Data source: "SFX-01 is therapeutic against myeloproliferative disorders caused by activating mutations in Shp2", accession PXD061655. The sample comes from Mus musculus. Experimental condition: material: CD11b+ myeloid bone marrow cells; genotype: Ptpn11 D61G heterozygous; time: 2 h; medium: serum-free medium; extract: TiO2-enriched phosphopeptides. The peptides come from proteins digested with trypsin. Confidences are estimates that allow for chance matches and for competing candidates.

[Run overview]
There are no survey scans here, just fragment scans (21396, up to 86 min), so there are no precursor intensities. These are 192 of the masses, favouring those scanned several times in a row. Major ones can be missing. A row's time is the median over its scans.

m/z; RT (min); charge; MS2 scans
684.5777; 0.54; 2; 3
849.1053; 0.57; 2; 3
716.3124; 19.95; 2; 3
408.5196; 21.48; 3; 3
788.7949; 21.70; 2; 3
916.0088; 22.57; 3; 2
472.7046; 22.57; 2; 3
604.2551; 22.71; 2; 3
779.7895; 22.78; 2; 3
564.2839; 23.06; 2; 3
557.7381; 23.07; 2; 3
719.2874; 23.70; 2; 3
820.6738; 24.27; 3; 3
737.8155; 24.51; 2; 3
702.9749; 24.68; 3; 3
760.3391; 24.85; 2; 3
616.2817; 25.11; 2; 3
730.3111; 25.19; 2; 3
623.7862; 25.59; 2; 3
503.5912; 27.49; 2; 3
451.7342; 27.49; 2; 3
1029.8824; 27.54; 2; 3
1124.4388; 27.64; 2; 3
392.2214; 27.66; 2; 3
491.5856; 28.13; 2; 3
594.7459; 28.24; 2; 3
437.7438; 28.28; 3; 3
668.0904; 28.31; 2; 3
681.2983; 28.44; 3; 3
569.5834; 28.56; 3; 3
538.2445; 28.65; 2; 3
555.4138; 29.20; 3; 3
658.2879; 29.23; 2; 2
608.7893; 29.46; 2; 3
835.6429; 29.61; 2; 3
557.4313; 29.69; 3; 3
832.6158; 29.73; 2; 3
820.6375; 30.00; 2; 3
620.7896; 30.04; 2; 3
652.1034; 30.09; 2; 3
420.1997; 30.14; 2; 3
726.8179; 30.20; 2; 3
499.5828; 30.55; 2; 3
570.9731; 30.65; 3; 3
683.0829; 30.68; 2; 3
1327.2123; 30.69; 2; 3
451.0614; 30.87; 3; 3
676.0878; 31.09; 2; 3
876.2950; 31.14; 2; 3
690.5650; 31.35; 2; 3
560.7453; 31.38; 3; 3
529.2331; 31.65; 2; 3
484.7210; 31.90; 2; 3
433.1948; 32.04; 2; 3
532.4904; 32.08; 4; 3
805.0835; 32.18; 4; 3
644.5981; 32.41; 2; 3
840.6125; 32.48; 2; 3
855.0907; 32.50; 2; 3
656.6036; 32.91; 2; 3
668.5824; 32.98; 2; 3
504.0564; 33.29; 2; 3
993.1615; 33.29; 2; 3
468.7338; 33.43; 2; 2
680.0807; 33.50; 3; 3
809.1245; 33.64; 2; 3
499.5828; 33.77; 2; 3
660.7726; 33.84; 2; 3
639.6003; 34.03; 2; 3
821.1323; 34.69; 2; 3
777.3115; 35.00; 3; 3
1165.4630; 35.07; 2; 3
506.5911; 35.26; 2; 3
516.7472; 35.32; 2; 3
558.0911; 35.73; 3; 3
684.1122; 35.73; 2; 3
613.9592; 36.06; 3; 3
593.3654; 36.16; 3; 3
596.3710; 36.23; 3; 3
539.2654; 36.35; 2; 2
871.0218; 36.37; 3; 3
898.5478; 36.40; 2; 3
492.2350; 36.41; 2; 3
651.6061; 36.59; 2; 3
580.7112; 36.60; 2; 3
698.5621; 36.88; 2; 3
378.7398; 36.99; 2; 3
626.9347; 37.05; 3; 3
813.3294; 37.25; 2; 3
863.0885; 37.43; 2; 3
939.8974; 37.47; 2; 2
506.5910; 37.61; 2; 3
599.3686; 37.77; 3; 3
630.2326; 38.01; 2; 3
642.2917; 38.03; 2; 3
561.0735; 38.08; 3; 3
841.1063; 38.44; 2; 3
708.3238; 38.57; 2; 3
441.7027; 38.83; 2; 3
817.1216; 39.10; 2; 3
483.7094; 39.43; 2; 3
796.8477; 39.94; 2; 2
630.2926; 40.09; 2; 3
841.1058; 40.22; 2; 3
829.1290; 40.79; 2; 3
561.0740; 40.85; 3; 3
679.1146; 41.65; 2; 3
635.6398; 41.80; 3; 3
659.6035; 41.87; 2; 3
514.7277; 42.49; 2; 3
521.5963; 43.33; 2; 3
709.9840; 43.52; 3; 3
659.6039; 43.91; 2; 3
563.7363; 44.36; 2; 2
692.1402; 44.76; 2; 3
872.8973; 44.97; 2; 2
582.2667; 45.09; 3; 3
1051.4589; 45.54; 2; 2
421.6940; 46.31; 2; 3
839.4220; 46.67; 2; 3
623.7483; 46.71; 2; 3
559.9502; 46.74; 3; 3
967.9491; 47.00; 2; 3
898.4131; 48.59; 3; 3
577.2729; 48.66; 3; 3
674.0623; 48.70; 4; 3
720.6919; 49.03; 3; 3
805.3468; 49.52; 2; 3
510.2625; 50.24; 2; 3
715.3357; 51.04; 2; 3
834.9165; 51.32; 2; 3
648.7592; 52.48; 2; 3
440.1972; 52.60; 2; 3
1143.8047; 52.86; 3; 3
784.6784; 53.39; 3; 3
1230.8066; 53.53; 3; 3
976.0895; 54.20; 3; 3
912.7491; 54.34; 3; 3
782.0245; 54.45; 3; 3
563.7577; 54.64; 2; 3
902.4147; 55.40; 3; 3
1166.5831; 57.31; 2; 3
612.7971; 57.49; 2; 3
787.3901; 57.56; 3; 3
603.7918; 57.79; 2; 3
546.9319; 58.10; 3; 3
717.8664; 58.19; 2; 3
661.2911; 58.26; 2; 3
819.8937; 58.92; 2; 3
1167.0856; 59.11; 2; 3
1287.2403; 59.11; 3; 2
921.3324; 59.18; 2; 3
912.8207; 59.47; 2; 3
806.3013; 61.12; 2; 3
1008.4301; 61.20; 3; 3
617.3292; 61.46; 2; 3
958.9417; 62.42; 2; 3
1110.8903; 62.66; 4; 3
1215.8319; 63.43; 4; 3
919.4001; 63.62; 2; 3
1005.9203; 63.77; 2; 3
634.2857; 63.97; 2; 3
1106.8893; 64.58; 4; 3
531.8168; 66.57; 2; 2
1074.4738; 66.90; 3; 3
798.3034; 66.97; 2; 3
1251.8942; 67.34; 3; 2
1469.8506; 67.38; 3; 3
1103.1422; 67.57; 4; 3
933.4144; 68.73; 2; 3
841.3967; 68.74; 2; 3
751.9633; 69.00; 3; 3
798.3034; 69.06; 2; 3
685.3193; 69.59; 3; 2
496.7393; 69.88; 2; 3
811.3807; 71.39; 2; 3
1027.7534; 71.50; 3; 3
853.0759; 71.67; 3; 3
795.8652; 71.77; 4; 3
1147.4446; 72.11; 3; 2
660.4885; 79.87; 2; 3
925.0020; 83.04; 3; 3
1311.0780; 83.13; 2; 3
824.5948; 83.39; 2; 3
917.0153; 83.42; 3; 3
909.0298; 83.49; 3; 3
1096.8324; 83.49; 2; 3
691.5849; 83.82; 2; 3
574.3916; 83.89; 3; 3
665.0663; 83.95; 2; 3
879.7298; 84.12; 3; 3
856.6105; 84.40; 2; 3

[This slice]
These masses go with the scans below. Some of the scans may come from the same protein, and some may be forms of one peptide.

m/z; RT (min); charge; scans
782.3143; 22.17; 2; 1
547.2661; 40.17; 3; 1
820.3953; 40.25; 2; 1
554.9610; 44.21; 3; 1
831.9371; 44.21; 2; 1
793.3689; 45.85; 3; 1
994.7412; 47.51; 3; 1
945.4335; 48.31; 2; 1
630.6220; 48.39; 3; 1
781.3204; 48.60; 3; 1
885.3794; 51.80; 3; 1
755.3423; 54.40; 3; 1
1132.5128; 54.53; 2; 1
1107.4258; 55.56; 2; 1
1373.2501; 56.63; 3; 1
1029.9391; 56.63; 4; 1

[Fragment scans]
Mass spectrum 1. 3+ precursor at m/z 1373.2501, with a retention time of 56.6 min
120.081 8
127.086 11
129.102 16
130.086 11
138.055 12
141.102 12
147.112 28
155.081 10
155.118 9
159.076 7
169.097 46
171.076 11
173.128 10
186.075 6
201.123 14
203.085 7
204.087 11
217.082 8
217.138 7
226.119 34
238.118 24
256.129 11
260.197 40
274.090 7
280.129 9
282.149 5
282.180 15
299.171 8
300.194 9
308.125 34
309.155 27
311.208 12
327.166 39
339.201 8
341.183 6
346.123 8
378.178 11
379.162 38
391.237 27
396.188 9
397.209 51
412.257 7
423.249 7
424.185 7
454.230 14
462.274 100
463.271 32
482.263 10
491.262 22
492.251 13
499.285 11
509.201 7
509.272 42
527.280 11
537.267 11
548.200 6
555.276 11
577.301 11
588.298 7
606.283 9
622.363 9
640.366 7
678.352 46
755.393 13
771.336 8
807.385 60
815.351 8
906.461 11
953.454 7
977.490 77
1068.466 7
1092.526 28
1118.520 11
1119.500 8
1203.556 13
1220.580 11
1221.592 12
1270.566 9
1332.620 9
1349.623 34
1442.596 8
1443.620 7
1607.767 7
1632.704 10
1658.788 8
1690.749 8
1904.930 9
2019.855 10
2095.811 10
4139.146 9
Peptide candidates:
1. LSTGPALDSEYSEEFQEDDTQS(+79.97)EKEQDAVETDAMIK via the M+2 peak (40%)
2. LSTGPALDSEYS(+79.97)EEFQEDDTQSEKEQDAVETDAMIK via the M+2 peak (25%)
3. LSTGPALDSEYSEEFQEDDT(+79.97)QSEKEQDAVETDAMIK via the M+2 peak (10%)
4. LSTGPALDS(+79.97)EYSEEFQEDDTQSEKEQDAVETDAMIK via the M+2 peak (5%)
5. something else (20%)
These differ only in where the modification sits.
From: Replication factor C subunit 1 (Rfc1, P35601)
Annotated peaks (first sequence):
imm F: 120.081
int GP-CO: 127.086
y1-H2O: 129.102
y1-NH3: 130.086
int PA-CO: 141.102
y1: 147.112
int GP: 155.081
int TG: 159.076
int PA: 169.097
a2: 173.128
b2: 201.123
int AM: 203.085
int SE: 217.082
int GPA: 226.119
int TGP-H2O: 238.118
int TGP: 256.129
y2: 260.197
int PAL: 282.180
int TGPA: 327.166
int GPAL: 339.201
b4-H2O: 341.183
int SEE: 346.123
y3: 391.237
int PALD: 397.209
y4: 462.274
a6: 499.285
b6-H2O: 509.272
b6: 527.280
y5: 577.301
b7: 640.366
y6: 678.352
b8: 755.393
y7: 807.385
y8: 906.461
b10-H2O: 953.454
y9: 977.490
y10: 1092.526
b12-H2O: 1203.556
y11: 1220.580
y11 M+1: 1221.592
y12: 1349.623

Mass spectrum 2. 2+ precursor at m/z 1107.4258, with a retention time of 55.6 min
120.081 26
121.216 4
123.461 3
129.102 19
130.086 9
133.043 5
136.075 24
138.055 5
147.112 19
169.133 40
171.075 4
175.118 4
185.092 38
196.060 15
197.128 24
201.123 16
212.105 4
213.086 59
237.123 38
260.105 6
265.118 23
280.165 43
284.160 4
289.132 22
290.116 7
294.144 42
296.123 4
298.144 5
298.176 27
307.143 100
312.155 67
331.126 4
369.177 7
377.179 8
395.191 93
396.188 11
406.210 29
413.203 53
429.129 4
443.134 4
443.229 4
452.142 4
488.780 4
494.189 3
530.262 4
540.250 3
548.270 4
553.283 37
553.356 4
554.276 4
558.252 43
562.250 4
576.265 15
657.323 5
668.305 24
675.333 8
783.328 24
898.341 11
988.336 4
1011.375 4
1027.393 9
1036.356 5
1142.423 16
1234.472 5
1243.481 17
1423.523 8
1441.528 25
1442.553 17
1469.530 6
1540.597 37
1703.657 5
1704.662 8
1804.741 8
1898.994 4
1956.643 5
Peptide candidates:
1. DPVTYVS(+79.97)ETDEDDDFVC(+57.02)K (99%)
From: Replication factor C subunit 1 (Rfc1, P35601)
Annotated peaks:
imm F: 120.081
y1-H2O: 129.102
y1-NH3: 130.086
imm C(cam): 133.043
imm Y: 136.075
y1: 147.112
int PV-CO: 169.133
a2: 185.092
int PV: 197.128
int VT: 201.123
b2: 213.086
int TY-CO: 237.123
int VC(+57.02): 260.105
int TY: 265.118
int PVT-H2O: 280.165
a3: 284.160
y2-H2O: 289.132
y2-NH3: 290.116
b3-H2O: 294.144
int PVT: 298.176
y2: 307.143
b3: 312.155
b4-H2O: 395.191
y3: 406.210
b4: 413.203
a5: 548.270
y4: 553.283
b5-H2O: 558.252
b5: 576.265
b6-H2O: 657.323
y5: 668.305
b6: 675.333
y6: 783.328
y8: 1027.393
y9: 1142.423
y10: 1243.481
y12-H3PO4: 1441.528
y13-H3PO4: 1540.597
y14-H3PO4: 1703.657
y14-H3PO4 M+1: 1704.662

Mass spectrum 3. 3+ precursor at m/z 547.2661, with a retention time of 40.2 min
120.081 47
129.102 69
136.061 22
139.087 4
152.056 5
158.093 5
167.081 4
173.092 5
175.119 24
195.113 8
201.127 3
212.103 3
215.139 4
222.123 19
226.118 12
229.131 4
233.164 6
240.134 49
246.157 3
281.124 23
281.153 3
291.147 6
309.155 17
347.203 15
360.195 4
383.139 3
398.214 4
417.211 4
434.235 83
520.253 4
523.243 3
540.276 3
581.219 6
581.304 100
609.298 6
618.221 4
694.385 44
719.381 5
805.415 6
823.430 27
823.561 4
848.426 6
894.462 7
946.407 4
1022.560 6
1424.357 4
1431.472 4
Peptide candidates:
1. (-17.03)-QKS(+79.97)PNKAELFSTAR (99%)
From: Replication factor C subunit 1 (Rfc1, P35601)
Annotated peaks:
imm F: 120.081
y1-NH3: 158.093
int TA: 173.092
y1: 175.119
int PN: 212.103
b2-H2O: 222.123
y2-NH3: 229.131
b2: 240.134
y2: 246.157
b3-H3PO4: 309.155
y3: 347.203
b7-H3PO4++: 360.195
y4-NH3: 417.211
y4: 434.235
b5-H3PO4: 520.253
int PNKAE: 540.276
y5: 581.304
y6: 694.385
b7-H3PO4: 719.381
y7-H2O: 805.415
y7: 823.430
b8-H3PO4: 848.426
y8: 894.462
b8: 946.407
y9: 1022.560

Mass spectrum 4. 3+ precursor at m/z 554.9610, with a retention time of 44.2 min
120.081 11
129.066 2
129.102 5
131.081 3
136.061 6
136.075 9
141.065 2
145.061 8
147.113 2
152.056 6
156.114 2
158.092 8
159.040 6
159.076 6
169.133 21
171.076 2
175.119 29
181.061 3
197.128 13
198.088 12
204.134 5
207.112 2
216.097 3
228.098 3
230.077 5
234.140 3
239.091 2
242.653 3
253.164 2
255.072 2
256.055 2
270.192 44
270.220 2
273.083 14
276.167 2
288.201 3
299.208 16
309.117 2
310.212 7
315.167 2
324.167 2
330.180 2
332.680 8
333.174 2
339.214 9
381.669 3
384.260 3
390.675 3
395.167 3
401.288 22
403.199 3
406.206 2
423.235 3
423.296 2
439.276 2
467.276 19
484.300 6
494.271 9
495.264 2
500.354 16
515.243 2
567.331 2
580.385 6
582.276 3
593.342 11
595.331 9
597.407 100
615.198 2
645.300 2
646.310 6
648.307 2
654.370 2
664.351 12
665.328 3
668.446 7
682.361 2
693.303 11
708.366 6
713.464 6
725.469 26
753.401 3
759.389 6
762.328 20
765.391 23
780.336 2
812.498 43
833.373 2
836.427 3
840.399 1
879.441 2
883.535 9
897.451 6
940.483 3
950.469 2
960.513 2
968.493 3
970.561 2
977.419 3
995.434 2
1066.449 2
Peptide candidates:
1. RLS(+79.97)QQSASGAPVLLR (99%)
From: Persulfide dioxygenase ETHE1, mitochondrial (Ethe1, Q9DCM0)
Annotated peaks:
int GA: 129.066
int SA-CO: 131.081
int SA-H2O: 141.065
int SG: 145.061
y1-NH3: 158.092
int SA: 159.076
int PV-CO: 169.133
y1: 175.119
int PV: 197.128
int QS-H2O: 198.088
int QS: 216.097
b4-H3PO4++: 234.140
b2-NH3: 253.164
b2: 270.192
y2: 288.201
y5++: 299.208
int PVL: 310.212
b3-H3PO4: 339.214
b6-H2O++: 381.669
y3-NH3: 384.260
b6++: 390.675
y3: 401.288
int PVLL: 423.296
b4-H3PO4: 467.276
y4: 500.354
y5-NH3: 580.385
b5-H3PO4: 595.331
y5: 597.407
y6: 668.446
b6-H3PO4: 682.361
b5: 693.303
y7: 725.469
b7-H3PO4: 753.401
b6-H2O: 762.328
b6: 780.336
y8: 812.498
b7-H2O: 833.373
y9: 883.535
b9-H3PO4: 897.451
b10-H3PO4: 968.493
y10: 970.561
b9-H2O: 977.419
b9: 995.434
b10: 1066.449

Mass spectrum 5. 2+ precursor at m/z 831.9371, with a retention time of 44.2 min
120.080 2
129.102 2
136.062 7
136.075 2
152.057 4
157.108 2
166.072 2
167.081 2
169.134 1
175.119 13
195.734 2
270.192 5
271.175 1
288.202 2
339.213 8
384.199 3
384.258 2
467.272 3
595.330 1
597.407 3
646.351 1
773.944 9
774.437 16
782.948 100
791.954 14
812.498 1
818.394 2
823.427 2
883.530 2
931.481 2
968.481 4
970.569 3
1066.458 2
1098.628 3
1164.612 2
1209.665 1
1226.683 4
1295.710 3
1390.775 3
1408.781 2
The same neutral mass as scan 4, in a different charge state and at about the same time. Recurring here: scan 4's b2, b10, y1, y2, y5, y8, y9 and y10.
Peptide candidates:
1. RLS(+79.97)QQSASGAPVLLR (99%)
From: Persulfide dioxygenase ETHE1, mitochondrial (Ethe1, Q9DCM0)
Annotated peaks:
y1-H2O: 157.108
y1: 175.119
b2: 270.192
y2-NH3: 271.175
y2: 288.202
b3-H3PO4: 339.213
y3-NH3: 384.258
b4-H3PO4: 467.272
b5-H3PO4: 595.330
y5: 597.407
precursor-H3PO4++: 782.948
y8: 812.498
precursor-NH3++: 823.427
y9: 883.530
b10-H3PO4: 968.481
y10: 970.569
b10: 1066.458
y11: 1098.628
b12-H3PO4: 1164.612
y12-NH3: 1209.665
y12: 1226.683
y13-H3PO4: 1295.710
b14-H3PO4: 1390.775
y14-H3PO4: 1408.781

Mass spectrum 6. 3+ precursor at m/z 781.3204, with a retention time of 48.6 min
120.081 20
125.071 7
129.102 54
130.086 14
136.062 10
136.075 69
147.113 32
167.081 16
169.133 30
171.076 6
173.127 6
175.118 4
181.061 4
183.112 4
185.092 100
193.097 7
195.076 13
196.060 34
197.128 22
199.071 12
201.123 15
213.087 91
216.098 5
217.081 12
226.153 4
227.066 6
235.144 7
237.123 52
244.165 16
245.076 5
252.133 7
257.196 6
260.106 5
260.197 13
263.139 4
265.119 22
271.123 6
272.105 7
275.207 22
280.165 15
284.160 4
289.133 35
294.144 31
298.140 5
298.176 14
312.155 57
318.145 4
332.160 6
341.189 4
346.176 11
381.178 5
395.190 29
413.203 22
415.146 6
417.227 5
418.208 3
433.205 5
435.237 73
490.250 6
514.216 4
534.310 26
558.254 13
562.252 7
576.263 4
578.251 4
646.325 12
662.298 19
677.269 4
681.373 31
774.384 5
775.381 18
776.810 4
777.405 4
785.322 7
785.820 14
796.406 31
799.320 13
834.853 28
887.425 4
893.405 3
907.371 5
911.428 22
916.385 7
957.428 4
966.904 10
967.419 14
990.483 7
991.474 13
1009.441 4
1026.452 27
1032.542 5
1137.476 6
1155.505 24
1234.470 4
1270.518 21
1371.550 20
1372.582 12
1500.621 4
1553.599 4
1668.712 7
Compared with scan 2, this peptide measures about 128.10 Da heavier. Recurring here: scan 2's b2, b3, b4, b5 and y1. Moved by the same mass: that scan's y2 to 435.237 (y3 here), y3 to 534.310 (y4 here), y4 to 681.373 (y5 here), y5 to 796.406 (y6 here), y6 to 911.428 (y7 here).
Peptide candidates:
1. DPVTYVS(+79.97)ETDEDDDFVC(+57.02)KK (98%)
From: Replication factor C subunit 1 (Rfc1, P35601)
Annotated peaks:
imm F: 120.081
y1-H2O: 129.102
y1-NH3: 130.086
imm Y: 136.075
y1: 147.113
int PV-CO: 169.133
int VT-CO: 173.127
int VT-H2O: 183.112
a2: 185.092
b2-H2O: 195.076
int PV: 197.128
int TD-H2O: 199.071
int VT: 201.123
b2: 213.087
int TD: 217.081
int DE-H2O: 227.066
int YV-CO: 235.144
int TY-CO: 237.123
int DE: 245.076
y2-H2O: 257.196
int VC(+57.02): 260.106
int YV: 263.139
int TY: 265.119
y2: 275.207
int PVT-H2O: 280.165
a3: 284.160
int C(+57.02)K: 289.133
b3-H2O: 294.144
int PVT: 298.176
b3: 312.155
y5++: 341.189
b4-H2O: 395.190
b4: 413.203
y3-H2O: 417.227
y3-NH3: 418.208
y3: 435.237
y4: 534.310
b5-H2O: 558.254
b5: 576.263
y9++: 578.251
y5: 681.373
y13-H3PO4++: 785.322
y6: 796.406
y14-H3PO4++: 834.853
y7-H2O: 893.405
y7: 911.428
y15-H3PO4++: 916.385
y16-H3PO4++: 966.904
y8-NH3: 1009.441
y8: 1026.452
y9-H2O: 1137.476
y9: 1155.505
y10: 1270.518
y12: 1500.621
y14-H3PO4: 1668.712

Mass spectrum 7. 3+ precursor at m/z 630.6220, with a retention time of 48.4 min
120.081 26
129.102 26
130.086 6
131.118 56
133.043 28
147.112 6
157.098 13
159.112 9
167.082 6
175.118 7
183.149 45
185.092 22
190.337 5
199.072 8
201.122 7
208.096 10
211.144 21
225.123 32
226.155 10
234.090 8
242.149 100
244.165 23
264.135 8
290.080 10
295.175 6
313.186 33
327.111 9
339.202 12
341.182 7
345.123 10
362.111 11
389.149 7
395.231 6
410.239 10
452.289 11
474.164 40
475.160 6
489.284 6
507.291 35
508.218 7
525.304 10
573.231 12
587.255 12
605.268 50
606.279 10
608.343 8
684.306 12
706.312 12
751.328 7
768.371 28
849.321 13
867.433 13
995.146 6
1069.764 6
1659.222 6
Peptide candidates:
1. LQPLPSC(+57.02)EVC(+57.02)TPPS(+79.97)PK (99%)
From: Regulator of G-protein signaling 19 (Rgs19, Q9CX84)
Annotated peaks:
y1-H2O: 129.102
y1-NH3: 130.086
imm C(cam): 133.043
y1: 147.112
y3-H3PO4++: 157.098
int PS-H2O: 167.082
int PL-CO: 183.149
int PS: 185.092
int PL: 211.144
b2-NH3: 225.123
y2-H2O: 226.155
b2: 242.149
y2: 244.165
int C(+57.02)E: 290.080
y3-H3PO4: 313.186
int PSC(+57.02)-H2O: 327.111
b3: 339.202
int PSC(+57.02): 345.123
int PPS(+79.97): 362.111
int C(+57.02)EV: 389.149
int PLPS: 395.231
y4-H3PO4: 410.239
b4: 452.289
int PSC(+57.02)E: 474.164
y5-H3PO4: 507.291
y4: 508.218
int PSC(+57.02)EV: 573.231
y5-H2O: 587.255
y5: 605.268
y6-H3PO4: 608.343
y6: 706.312
y7-H3PO4: 768.371
y7-NH3: 849.321
y8-H3PO4: 867.433

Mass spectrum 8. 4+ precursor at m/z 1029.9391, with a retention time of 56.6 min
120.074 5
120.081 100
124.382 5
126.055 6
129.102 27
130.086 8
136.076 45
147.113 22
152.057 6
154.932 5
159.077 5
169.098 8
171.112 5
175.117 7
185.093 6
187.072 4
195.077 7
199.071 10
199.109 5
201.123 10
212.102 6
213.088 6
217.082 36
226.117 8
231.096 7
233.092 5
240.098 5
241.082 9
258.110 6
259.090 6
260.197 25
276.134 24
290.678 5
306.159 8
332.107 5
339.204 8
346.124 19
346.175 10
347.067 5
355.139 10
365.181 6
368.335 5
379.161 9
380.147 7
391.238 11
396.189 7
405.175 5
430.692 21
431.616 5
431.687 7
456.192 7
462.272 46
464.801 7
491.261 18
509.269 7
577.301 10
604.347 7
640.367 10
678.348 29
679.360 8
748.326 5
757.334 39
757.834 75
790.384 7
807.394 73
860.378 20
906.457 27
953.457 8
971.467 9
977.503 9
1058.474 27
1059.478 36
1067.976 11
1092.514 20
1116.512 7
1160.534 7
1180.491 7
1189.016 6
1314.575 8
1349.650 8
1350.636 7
Peptide candidates:
1. LSTGPALDSEYSEEFQEDDTQS(+79.97)EKEQDAVETDAMIK via the M+1 peak (45%)
2. LSTGPALDSEYSEEFQEDDT(+79.97)QSEKEQDAVETDAMIK via the M+1 peak (30%)
3. LSTGPALDSEYS(+79.97)EEFQEDDTQSEKEQDAVETDAMIK via the M+1 peak (10%)
4. something else (15%)
These differ only in where the modification sits.
From: Replication factor C subunit 1 (Rfc1, P35601)
Annotated peaks (first sequence):
imm F: 120.081
y1-H2O: 129.102
y1-NH3: 130.086
imm Y: 136.076
y1: 147.113
int TG: 159.077
int PA: 169.098
int AV: 171.112
int DA: 187.072
int SE-H2O: 199.071
b2: 201.123
int ET-H2O: 213.088
int SE: 217.082
int GPA: 226.117
int ET: 231.096
int QE-H2O: 240.098
int EE-H2O: 241.082
int QE: 258.110
int EE: 259.090
y2: 260.197
int FQ: 276.134
int DSE: 332.107
int GPAL: 339.204
int SEE: 346.124
int SEY: 380.147
y3: 391.238
int EFQ: 405.175
y4: 462.272
b6-H2O: 509.269
y5: 577.301
b7: 640.367
y6: 678.348
y7: 807.394
y8: 906.457
b10-H2O: 953.457
b10: 971.467
y9: 977.503
y19-H3PO4++: 1067.976
y10: 1092.514
b11-H2O: 1116.512

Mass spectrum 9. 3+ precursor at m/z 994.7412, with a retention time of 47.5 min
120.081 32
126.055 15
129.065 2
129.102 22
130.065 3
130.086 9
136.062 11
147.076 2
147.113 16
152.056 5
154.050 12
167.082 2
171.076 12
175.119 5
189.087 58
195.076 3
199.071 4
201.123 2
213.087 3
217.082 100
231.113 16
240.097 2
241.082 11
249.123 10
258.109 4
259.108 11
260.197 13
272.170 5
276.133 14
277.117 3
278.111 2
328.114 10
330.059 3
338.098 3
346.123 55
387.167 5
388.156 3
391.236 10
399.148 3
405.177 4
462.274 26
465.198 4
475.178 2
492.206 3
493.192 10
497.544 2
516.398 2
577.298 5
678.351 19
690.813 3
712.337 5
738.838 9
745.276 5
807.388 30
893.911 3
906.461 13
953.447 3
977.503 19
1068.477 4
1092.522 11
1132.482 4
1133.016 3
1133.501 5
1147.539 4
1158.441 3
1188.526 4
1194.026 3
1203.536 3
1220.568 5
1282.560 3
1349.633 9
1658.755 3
Peptide candidates:
1. SEEFQEDDTQS(+79.97)EKEQDAVETDAMIK (75%)
2. SEEFQEDDT(+79.97)QSEKEQDAVETDAMIK (25%)
These differ only in where the modification sits.
From: Replication factor C subunit 1 (Rfc1, P35601)
Annotated peaks (first sequence):
imm F: 120.081
y1-H2O: 129.102
y1-NH3: 130.086
y1: 147.113
a2: 189.087
b2-H2O: 199.071
b2: 217.082
int QE-H2O: 240.097
int EF-CO: 249.123
int QE: 258.109
int EF-H2O: 259.108
y2: 260.197
int FQ: 276.133
int EF: 277.117
b3-H2O: 328.114
b3: 346.123
int EFQ-H2O: 387.167
y3: 391.236
int EFQ: 405.177
y4: 462.274
a4: 465.198
b4-H2O: 475.178
b4: 493.192
y5: 577.298
y6: 678.351
y7: 807.388
y8: 906.461
y9: 977.503
y10: 1092.522
y20-H3PO4++: 1132.482
y11-NH3: 1203.536
y11: 1220.568
y12: 1349.633

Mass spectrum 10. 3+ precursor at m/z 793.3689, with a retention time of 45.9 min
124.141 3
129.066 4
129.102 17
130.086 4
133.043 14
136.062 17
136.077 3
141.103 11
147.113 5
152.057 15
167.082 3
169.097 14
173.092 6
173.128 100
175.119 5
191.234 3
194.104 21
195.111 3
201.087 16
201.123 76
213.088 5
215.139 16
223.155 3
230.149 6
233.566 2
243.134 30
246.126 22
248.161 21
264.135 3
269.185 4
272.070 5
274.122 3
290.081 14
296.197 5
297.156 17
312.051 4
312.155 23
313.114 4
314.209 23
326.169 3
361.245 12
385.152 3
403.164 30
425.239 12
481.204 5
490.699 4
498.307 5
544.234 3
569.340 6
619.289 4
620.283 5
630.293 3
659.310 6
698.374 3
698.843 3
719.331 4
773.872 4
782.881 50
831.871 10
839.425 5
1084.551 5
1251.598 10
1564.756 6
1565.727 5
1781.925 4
Peptide candidates:
1. SLLEC(+57.02)IPAQS(+79.97)DEEKEAHITK (99%)
From: AT-rich interactive domain-containing protein 4B (Arid4b, A2CG63)
Annotated peaks:
y1-H2O: 129.102
y1-NH3: 130.086
imm C(cam): 133.043
int PA-CO: 141.103
y1: 147.113
int PA: 169.097
int EA-CO: 173.092
a2: 173.128
int EA: 201.087
b2: 201.123
int IT: 215.139
y2-H2O: 230.149
int LE: 243.134
int C(+57.02)I-CO: 246.126
y2: 248.161
int EC(+57.02)-H2O: 272.070
int C(+57.02)I: 274.122
int EC(+57.02): 290.081
b3-H2O: 296.197
int PAQ: 297.156
b3: 314.209
y3: 361.245
int LEC(+57.02)-H2O: 385.152
int LEC(+57.02): 403.164
b4-H2O: 425.239
y4: 498.307
y5: 569.340
y6: 698.374
y12-H3PO4++: 698.843
y14-H3PO4++: 782.881
y14++: 831.871
y15-H3PO4++: 839.425
y9: 1084.551
y14-H3PO4: 1564.756

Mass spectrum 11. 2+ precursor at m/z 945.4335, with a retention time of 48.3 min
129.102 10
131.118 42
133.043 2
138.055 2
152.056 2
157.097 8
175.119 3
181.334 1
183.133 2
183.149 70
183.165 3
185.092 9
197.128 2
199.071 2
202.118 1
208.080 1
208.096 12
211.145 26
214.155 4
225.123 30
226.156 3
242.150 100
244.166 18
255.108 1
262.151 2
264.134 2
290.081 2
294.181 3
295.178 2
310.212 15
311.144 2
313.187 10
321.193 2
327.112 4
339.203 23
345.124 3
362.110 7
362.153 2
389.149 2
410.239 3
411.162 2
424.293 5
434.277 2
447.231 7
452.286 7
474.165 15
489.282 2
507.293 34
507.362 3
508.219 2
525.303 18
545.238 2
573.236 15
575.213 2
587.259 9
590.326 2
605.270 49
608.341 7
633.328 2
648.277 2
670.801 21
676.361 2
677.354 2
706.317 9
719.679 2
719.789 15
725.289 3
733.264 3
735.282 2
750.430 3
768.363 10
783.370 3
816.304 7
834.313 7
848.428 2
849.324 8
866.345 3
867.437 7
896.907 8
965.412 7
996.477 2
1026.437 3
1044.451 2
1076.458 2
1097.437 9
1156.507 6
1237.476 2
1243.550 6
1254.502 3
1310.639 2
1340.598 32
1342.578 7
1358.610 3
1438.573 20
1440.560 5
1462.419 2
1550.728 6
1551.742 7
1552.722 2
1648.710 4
The same neutral mass as scan 7, in a different charge state and at about the same time. The peaks in common include that scan's b2, b3, b4, y2, y4, y5 and y6.
Peptide candidates:
1. LQPLPSC(+57.02)EVC(+57.02)TPPS(+79.97)PK (99%)
From: Regulator of G-protein signaling 19 (Rgs19, Q9CX84)
Annotated peaks:
y1-H2O: 129.102
imm C(cam): 133.043
int PS-CO: 157.097
int PL-CO: 183.149
int PS: 185.092
int PL: 211.145
a2: 214.155
b2-NH3: 225.123
y2-H2O: 226.156
b2: 242.150
y2: 244.166
int C(+57.02)E: 290.081
y3-H3PO4: 313.187
b3-H2O: 321.193
int PSC(+57.02)-H2O: 327.112
b3: 339.203
int PSC(+57.02): 345.124
int PPS(+79.97): 362.110
int C(+57.02)EV: 389.149
y4-H3PO4: 410.239
y3: 411.162
a4: 424.293
b4-H2O: 434.277
b4: 452.286
int PSC(+57.02)E: 474.165
y5-H3PO4: 507.293
y4: 508.219
int PSC(+57.02)EV: 573.236
y5-H2O: 587.259
y5: 605.270
y6-H3PO4: 608.341
y12-H3PO4++: 670.801
y6: 706.317
y12++: 719.789
int PSC(+57.02)EVC(+57.02): 733.264
y7-H3PO4: 768.363
y7-NH3: 849.324
y7: 866.345
y8-H3PO4: 867.437
y8: 965.412
y9-H3PO4: 996.477
y10-H3PO4: 1156.507
y11-H3PO4: 1243.550
y12-H3PO4: 1340.598
y12: 1438.573
y14-H3PO4: 1550.728
y14-H3PO4 M+1: 1551.742
y14: 1648.710

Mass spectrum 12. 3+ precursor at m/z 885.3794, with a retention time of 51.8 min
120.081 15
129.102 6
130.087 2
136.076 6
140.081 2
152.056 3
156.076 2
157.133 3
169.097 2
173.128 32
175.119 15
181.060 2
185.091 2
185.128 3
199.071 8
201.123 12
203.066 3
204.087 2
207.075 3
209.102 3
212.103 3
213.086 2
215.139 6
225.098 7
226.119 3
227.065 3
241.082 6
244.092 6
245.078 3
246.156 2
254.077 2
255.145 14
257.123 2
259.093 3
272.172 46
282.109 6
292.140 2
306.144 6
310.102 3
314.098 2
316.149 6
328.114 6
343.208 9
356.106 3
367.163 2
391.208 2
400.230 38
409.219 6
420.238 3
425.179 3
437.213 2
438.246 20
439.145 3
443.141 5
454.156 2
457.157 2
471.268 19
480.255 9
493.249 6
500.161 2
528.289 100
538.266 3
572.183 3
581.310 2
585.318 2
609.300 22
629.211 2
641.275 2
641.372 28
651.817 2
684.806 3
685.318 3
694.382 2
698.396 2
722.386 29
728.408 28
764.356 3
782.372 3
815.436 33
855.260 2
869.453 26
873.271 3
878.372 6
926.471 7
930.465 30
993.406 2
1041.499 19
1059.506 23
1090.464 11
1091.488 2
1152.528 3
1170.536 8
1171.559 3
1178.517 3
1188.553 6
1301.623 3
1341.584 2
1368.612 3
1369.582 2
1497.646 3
Peptide candidates:
1. ALSHAELFGDES(+79.97)EEEDSSLGAGAPR (99%)
From: RNA exonuclease 1 homolog (Rexo1, Q7TT28)
Annotated peaks:
imm F: 120.081
a2: 157.133
int AP: 169.097
int LS-CO: 173.128
y1: 175.119
b2: 185.128
int LS: 201.123
int DS: 203.066
int HA: 209.102
int SH: 225.098
int GAP: 226.119
int DE-H2O: 227.065
int EE-H2O: 241.082
int DE: 245.078
y2-NH3: 255.145
int GAGA: 257.123
int EE: 259.093
y2: 272.172
y3: 343.208
b4-H2O: 391.208
y4: 400.230
b4: 409.219
int SHAE: 425.179
y5: 471.268
b5: 480.255
y6: 528.289
b6: 609.300
y7: 641.372
b13-H3PO4++: 684.806
b7: 722.386
y8: 728.408
y9: 815.436
b8: 869.453
b9: 926.471
y10: 930.465
b10: 1041.499
y11: 1059.506
b11-H2O: 1152.528
b11: 1170.536
y12: 1188.553
b13-H3PO4: 1368.612
b14-H3PO4: 1497.646

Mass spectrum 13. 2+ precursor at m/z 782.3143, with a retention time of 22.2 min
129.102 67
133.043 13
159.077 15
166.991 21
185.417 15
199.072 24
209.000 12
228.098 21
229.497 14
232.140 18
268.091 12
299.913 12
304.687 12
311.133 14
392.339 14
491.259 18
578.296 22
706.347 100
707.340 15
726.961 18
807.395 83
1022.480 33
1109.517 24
Peptide candidates:
1. TGS(+79.97)ESSQTGASATSGR (90%)
From: Eukaryotic translation initiation factor 4B (Eif4b, Q8BGD9)
Annotated peaks:
b2: 159.077
b3-H3PO4: 228.098
y2: 232.140
y5: 491.259
y6: 578.296
y8: 706.347
y9: 807.395
y11: 1022.480
y12: 1109.517

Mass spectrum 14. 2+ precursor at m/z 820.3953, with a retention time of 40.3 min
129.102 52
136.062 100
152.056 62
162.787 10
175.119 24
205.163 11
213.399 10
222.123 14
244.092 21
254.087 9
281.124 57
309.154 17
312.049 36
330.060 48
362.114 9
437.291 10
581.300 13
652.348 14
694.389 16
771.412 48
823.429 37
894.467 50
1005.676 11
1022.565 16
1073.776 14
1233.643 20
Same neutral mass as scan 3, at another charge and at about the same time. Recurring here: that scan's y1, y5, y6, y7, y8 and y9.
Peptide candidates:
1. (-17.03)-QKS(+79.97)PNKAELFSTAR (99%)
From: Replication factor C subunit 1 (Rfc1, P35601)
Annotated peaks:
y1: 175.119
b2-H2O: 222.123
b3-H3PO4: 309.154
y5: 581.300
y6: 694.389
precursor-H3PO4++: 771.412
y7: 823.429
y8: 894.467
y9: 1022.565
y11: 1233.643

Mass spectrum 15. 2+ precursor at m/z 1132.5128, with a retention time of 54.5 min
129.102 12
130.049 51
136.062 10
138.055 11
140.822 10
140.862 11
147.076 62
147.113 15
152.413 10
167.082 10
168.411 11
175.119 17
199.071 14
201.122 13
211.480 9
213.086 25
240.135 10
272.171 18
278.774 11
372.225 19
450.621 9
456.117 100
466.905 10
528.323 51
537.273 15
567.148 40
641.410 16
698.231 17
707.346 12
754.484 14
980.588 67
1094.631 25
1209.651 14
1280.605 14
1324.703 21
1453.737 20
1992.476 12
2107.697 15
Peptide candidates:
1. (+42.01)-AEPDY(+79.97)IEDDNPELIRPQK (99%)
From: Protein FAM107B (Fam107b, Q3TGF2)
Annotated peaks:
y1-H2O: 129.102
y1: 147.113
y3: 372.225
int PDY(+79.97): 456.117
y4: 528.323
y5: 641.410
y6: 754.484
y8: 980.588
y9: 1094.631
y10: 1209.651
y11: 1324.703
y12: 1453.737

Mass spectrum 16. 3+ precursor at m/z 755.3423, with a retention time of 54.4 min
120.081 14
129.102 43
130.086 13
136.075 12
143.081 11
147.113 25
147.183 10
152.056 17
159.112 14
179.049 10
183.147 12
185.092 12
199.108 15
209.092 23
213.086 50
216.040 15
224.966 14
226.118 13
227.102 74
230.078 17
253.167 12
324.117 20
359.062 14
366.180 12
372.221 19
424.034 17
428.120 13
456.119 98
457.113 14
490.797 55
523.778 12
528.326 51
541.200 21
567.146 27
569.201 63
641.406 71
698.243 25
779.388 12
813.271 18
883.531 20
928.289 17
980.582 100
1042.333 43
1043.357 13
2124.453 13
Same neutral mass as scan 15, at another charge and at about the same time. Shared peaks include scan 15's y1, y3, y4, y5 and y8.
Peptide candidates:
1. (+42.01)-AEPDY(+79.97)IEDDNPELIRPQK (90%)
From: Protein FAM107B (Fam107b, Q3TGF2)
Annotated peaks:
y1-H2O: 129.102
y1-NH3: 130.086
imm Y: 136.075
y1: 147.113
imm Y(ph): 216.040
y3: 372.221
y8++: 490.797
y4: 528.326
int PDY(+79.97)I: 569.201
y5: 641.406
int PDY(+79.97)IE: 698.243
int PDY(+79.97)IED: 813.271
y7: 883.531
y8: 980.582

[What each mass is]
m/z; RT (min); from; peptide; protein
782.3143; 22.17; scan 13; TGS(+79.97)ESSQTGASATSGR; Eif4b
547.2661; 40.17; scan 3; (-17.03)-QKS(+79.97)PNKAELFSTAR; Rfc1
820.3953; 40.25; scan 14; (-17.03)-QKS(+79.97)PNKAELFSTAR; Rfc1
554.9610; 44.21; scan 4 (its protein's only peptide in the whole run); RLS(+79.97)QQSASGAPVLLR; Ethe1 (rests on one peptide)
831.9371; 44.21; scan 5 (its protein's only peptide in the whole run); RLS(+79.97)QQSASGAPVLLR; Ethe1 (rests on one peptide)
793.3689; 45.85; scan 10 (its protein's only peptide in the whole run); SLLEC(+57.02)IPAQS(+79.97)DEEKEAHITK; Arid4b (rests on one peptide)
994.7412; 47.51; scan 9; SEEFQEDDTQS(+79.97)EKEQDAVETDAMIK (site uncertain); Rfc1
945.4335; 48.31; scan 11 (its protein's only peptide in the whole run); LQPLPSC(+57.02)EVC(+57.02)TPPS(+79.97)PK; Rgs19 (rests on one peptide)
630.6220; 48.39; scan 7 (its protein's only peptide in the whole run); LQPLPSC(+57.02)EVC(+57.02)TPPS(+79.97)PK; Rgs19 (rests on one peptide)
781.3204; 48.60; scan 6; DPVTYVS(+79.97)ETDEDDDFVC(+57.02)KK; Rfc1
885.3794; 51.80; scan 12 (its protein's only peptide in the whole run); ALSHAELFGDES(+79.97)EEEDSSLGAGAPR; Rexo1 (rests on one peptide)
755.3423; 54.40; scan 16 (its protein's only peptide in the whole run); (+42.01)-AEPDY(+79.97)IEDDNPELIRPQK; Fam107b (rests on one peptide)
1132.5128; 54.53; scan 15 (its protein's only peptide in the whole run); (+42.01)-AEPDY(+79.97)IEDDNPELIRPQK; Fam107b (rests on one peptide)
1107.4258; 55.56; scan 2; DPVTYVS(+79.97)ETDEDDDFVC(+57.02)K; Rfc1
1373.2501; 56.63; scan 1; LSTGPALDSEYSEEFQEDDTQS(+79.97)EKEQDAVETDAMIK via the M+2 peak (site uncertain); Rfc1
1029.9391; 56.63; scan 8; LSTGPALDSEYSEEFQEDDTQS(+79.97)EKEQDAVETDAMIK via the M+1 peak (site uncertain); Rfc1

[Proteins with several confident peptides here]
- Scans 1, 2, 3, 6, 8, 9 and 14: 5 peptides of Replication factor C subunit 1 (Rfc1, P35601). These scans cover residues 101-119, 264-277 and 1069-1104 of its 1131 residues.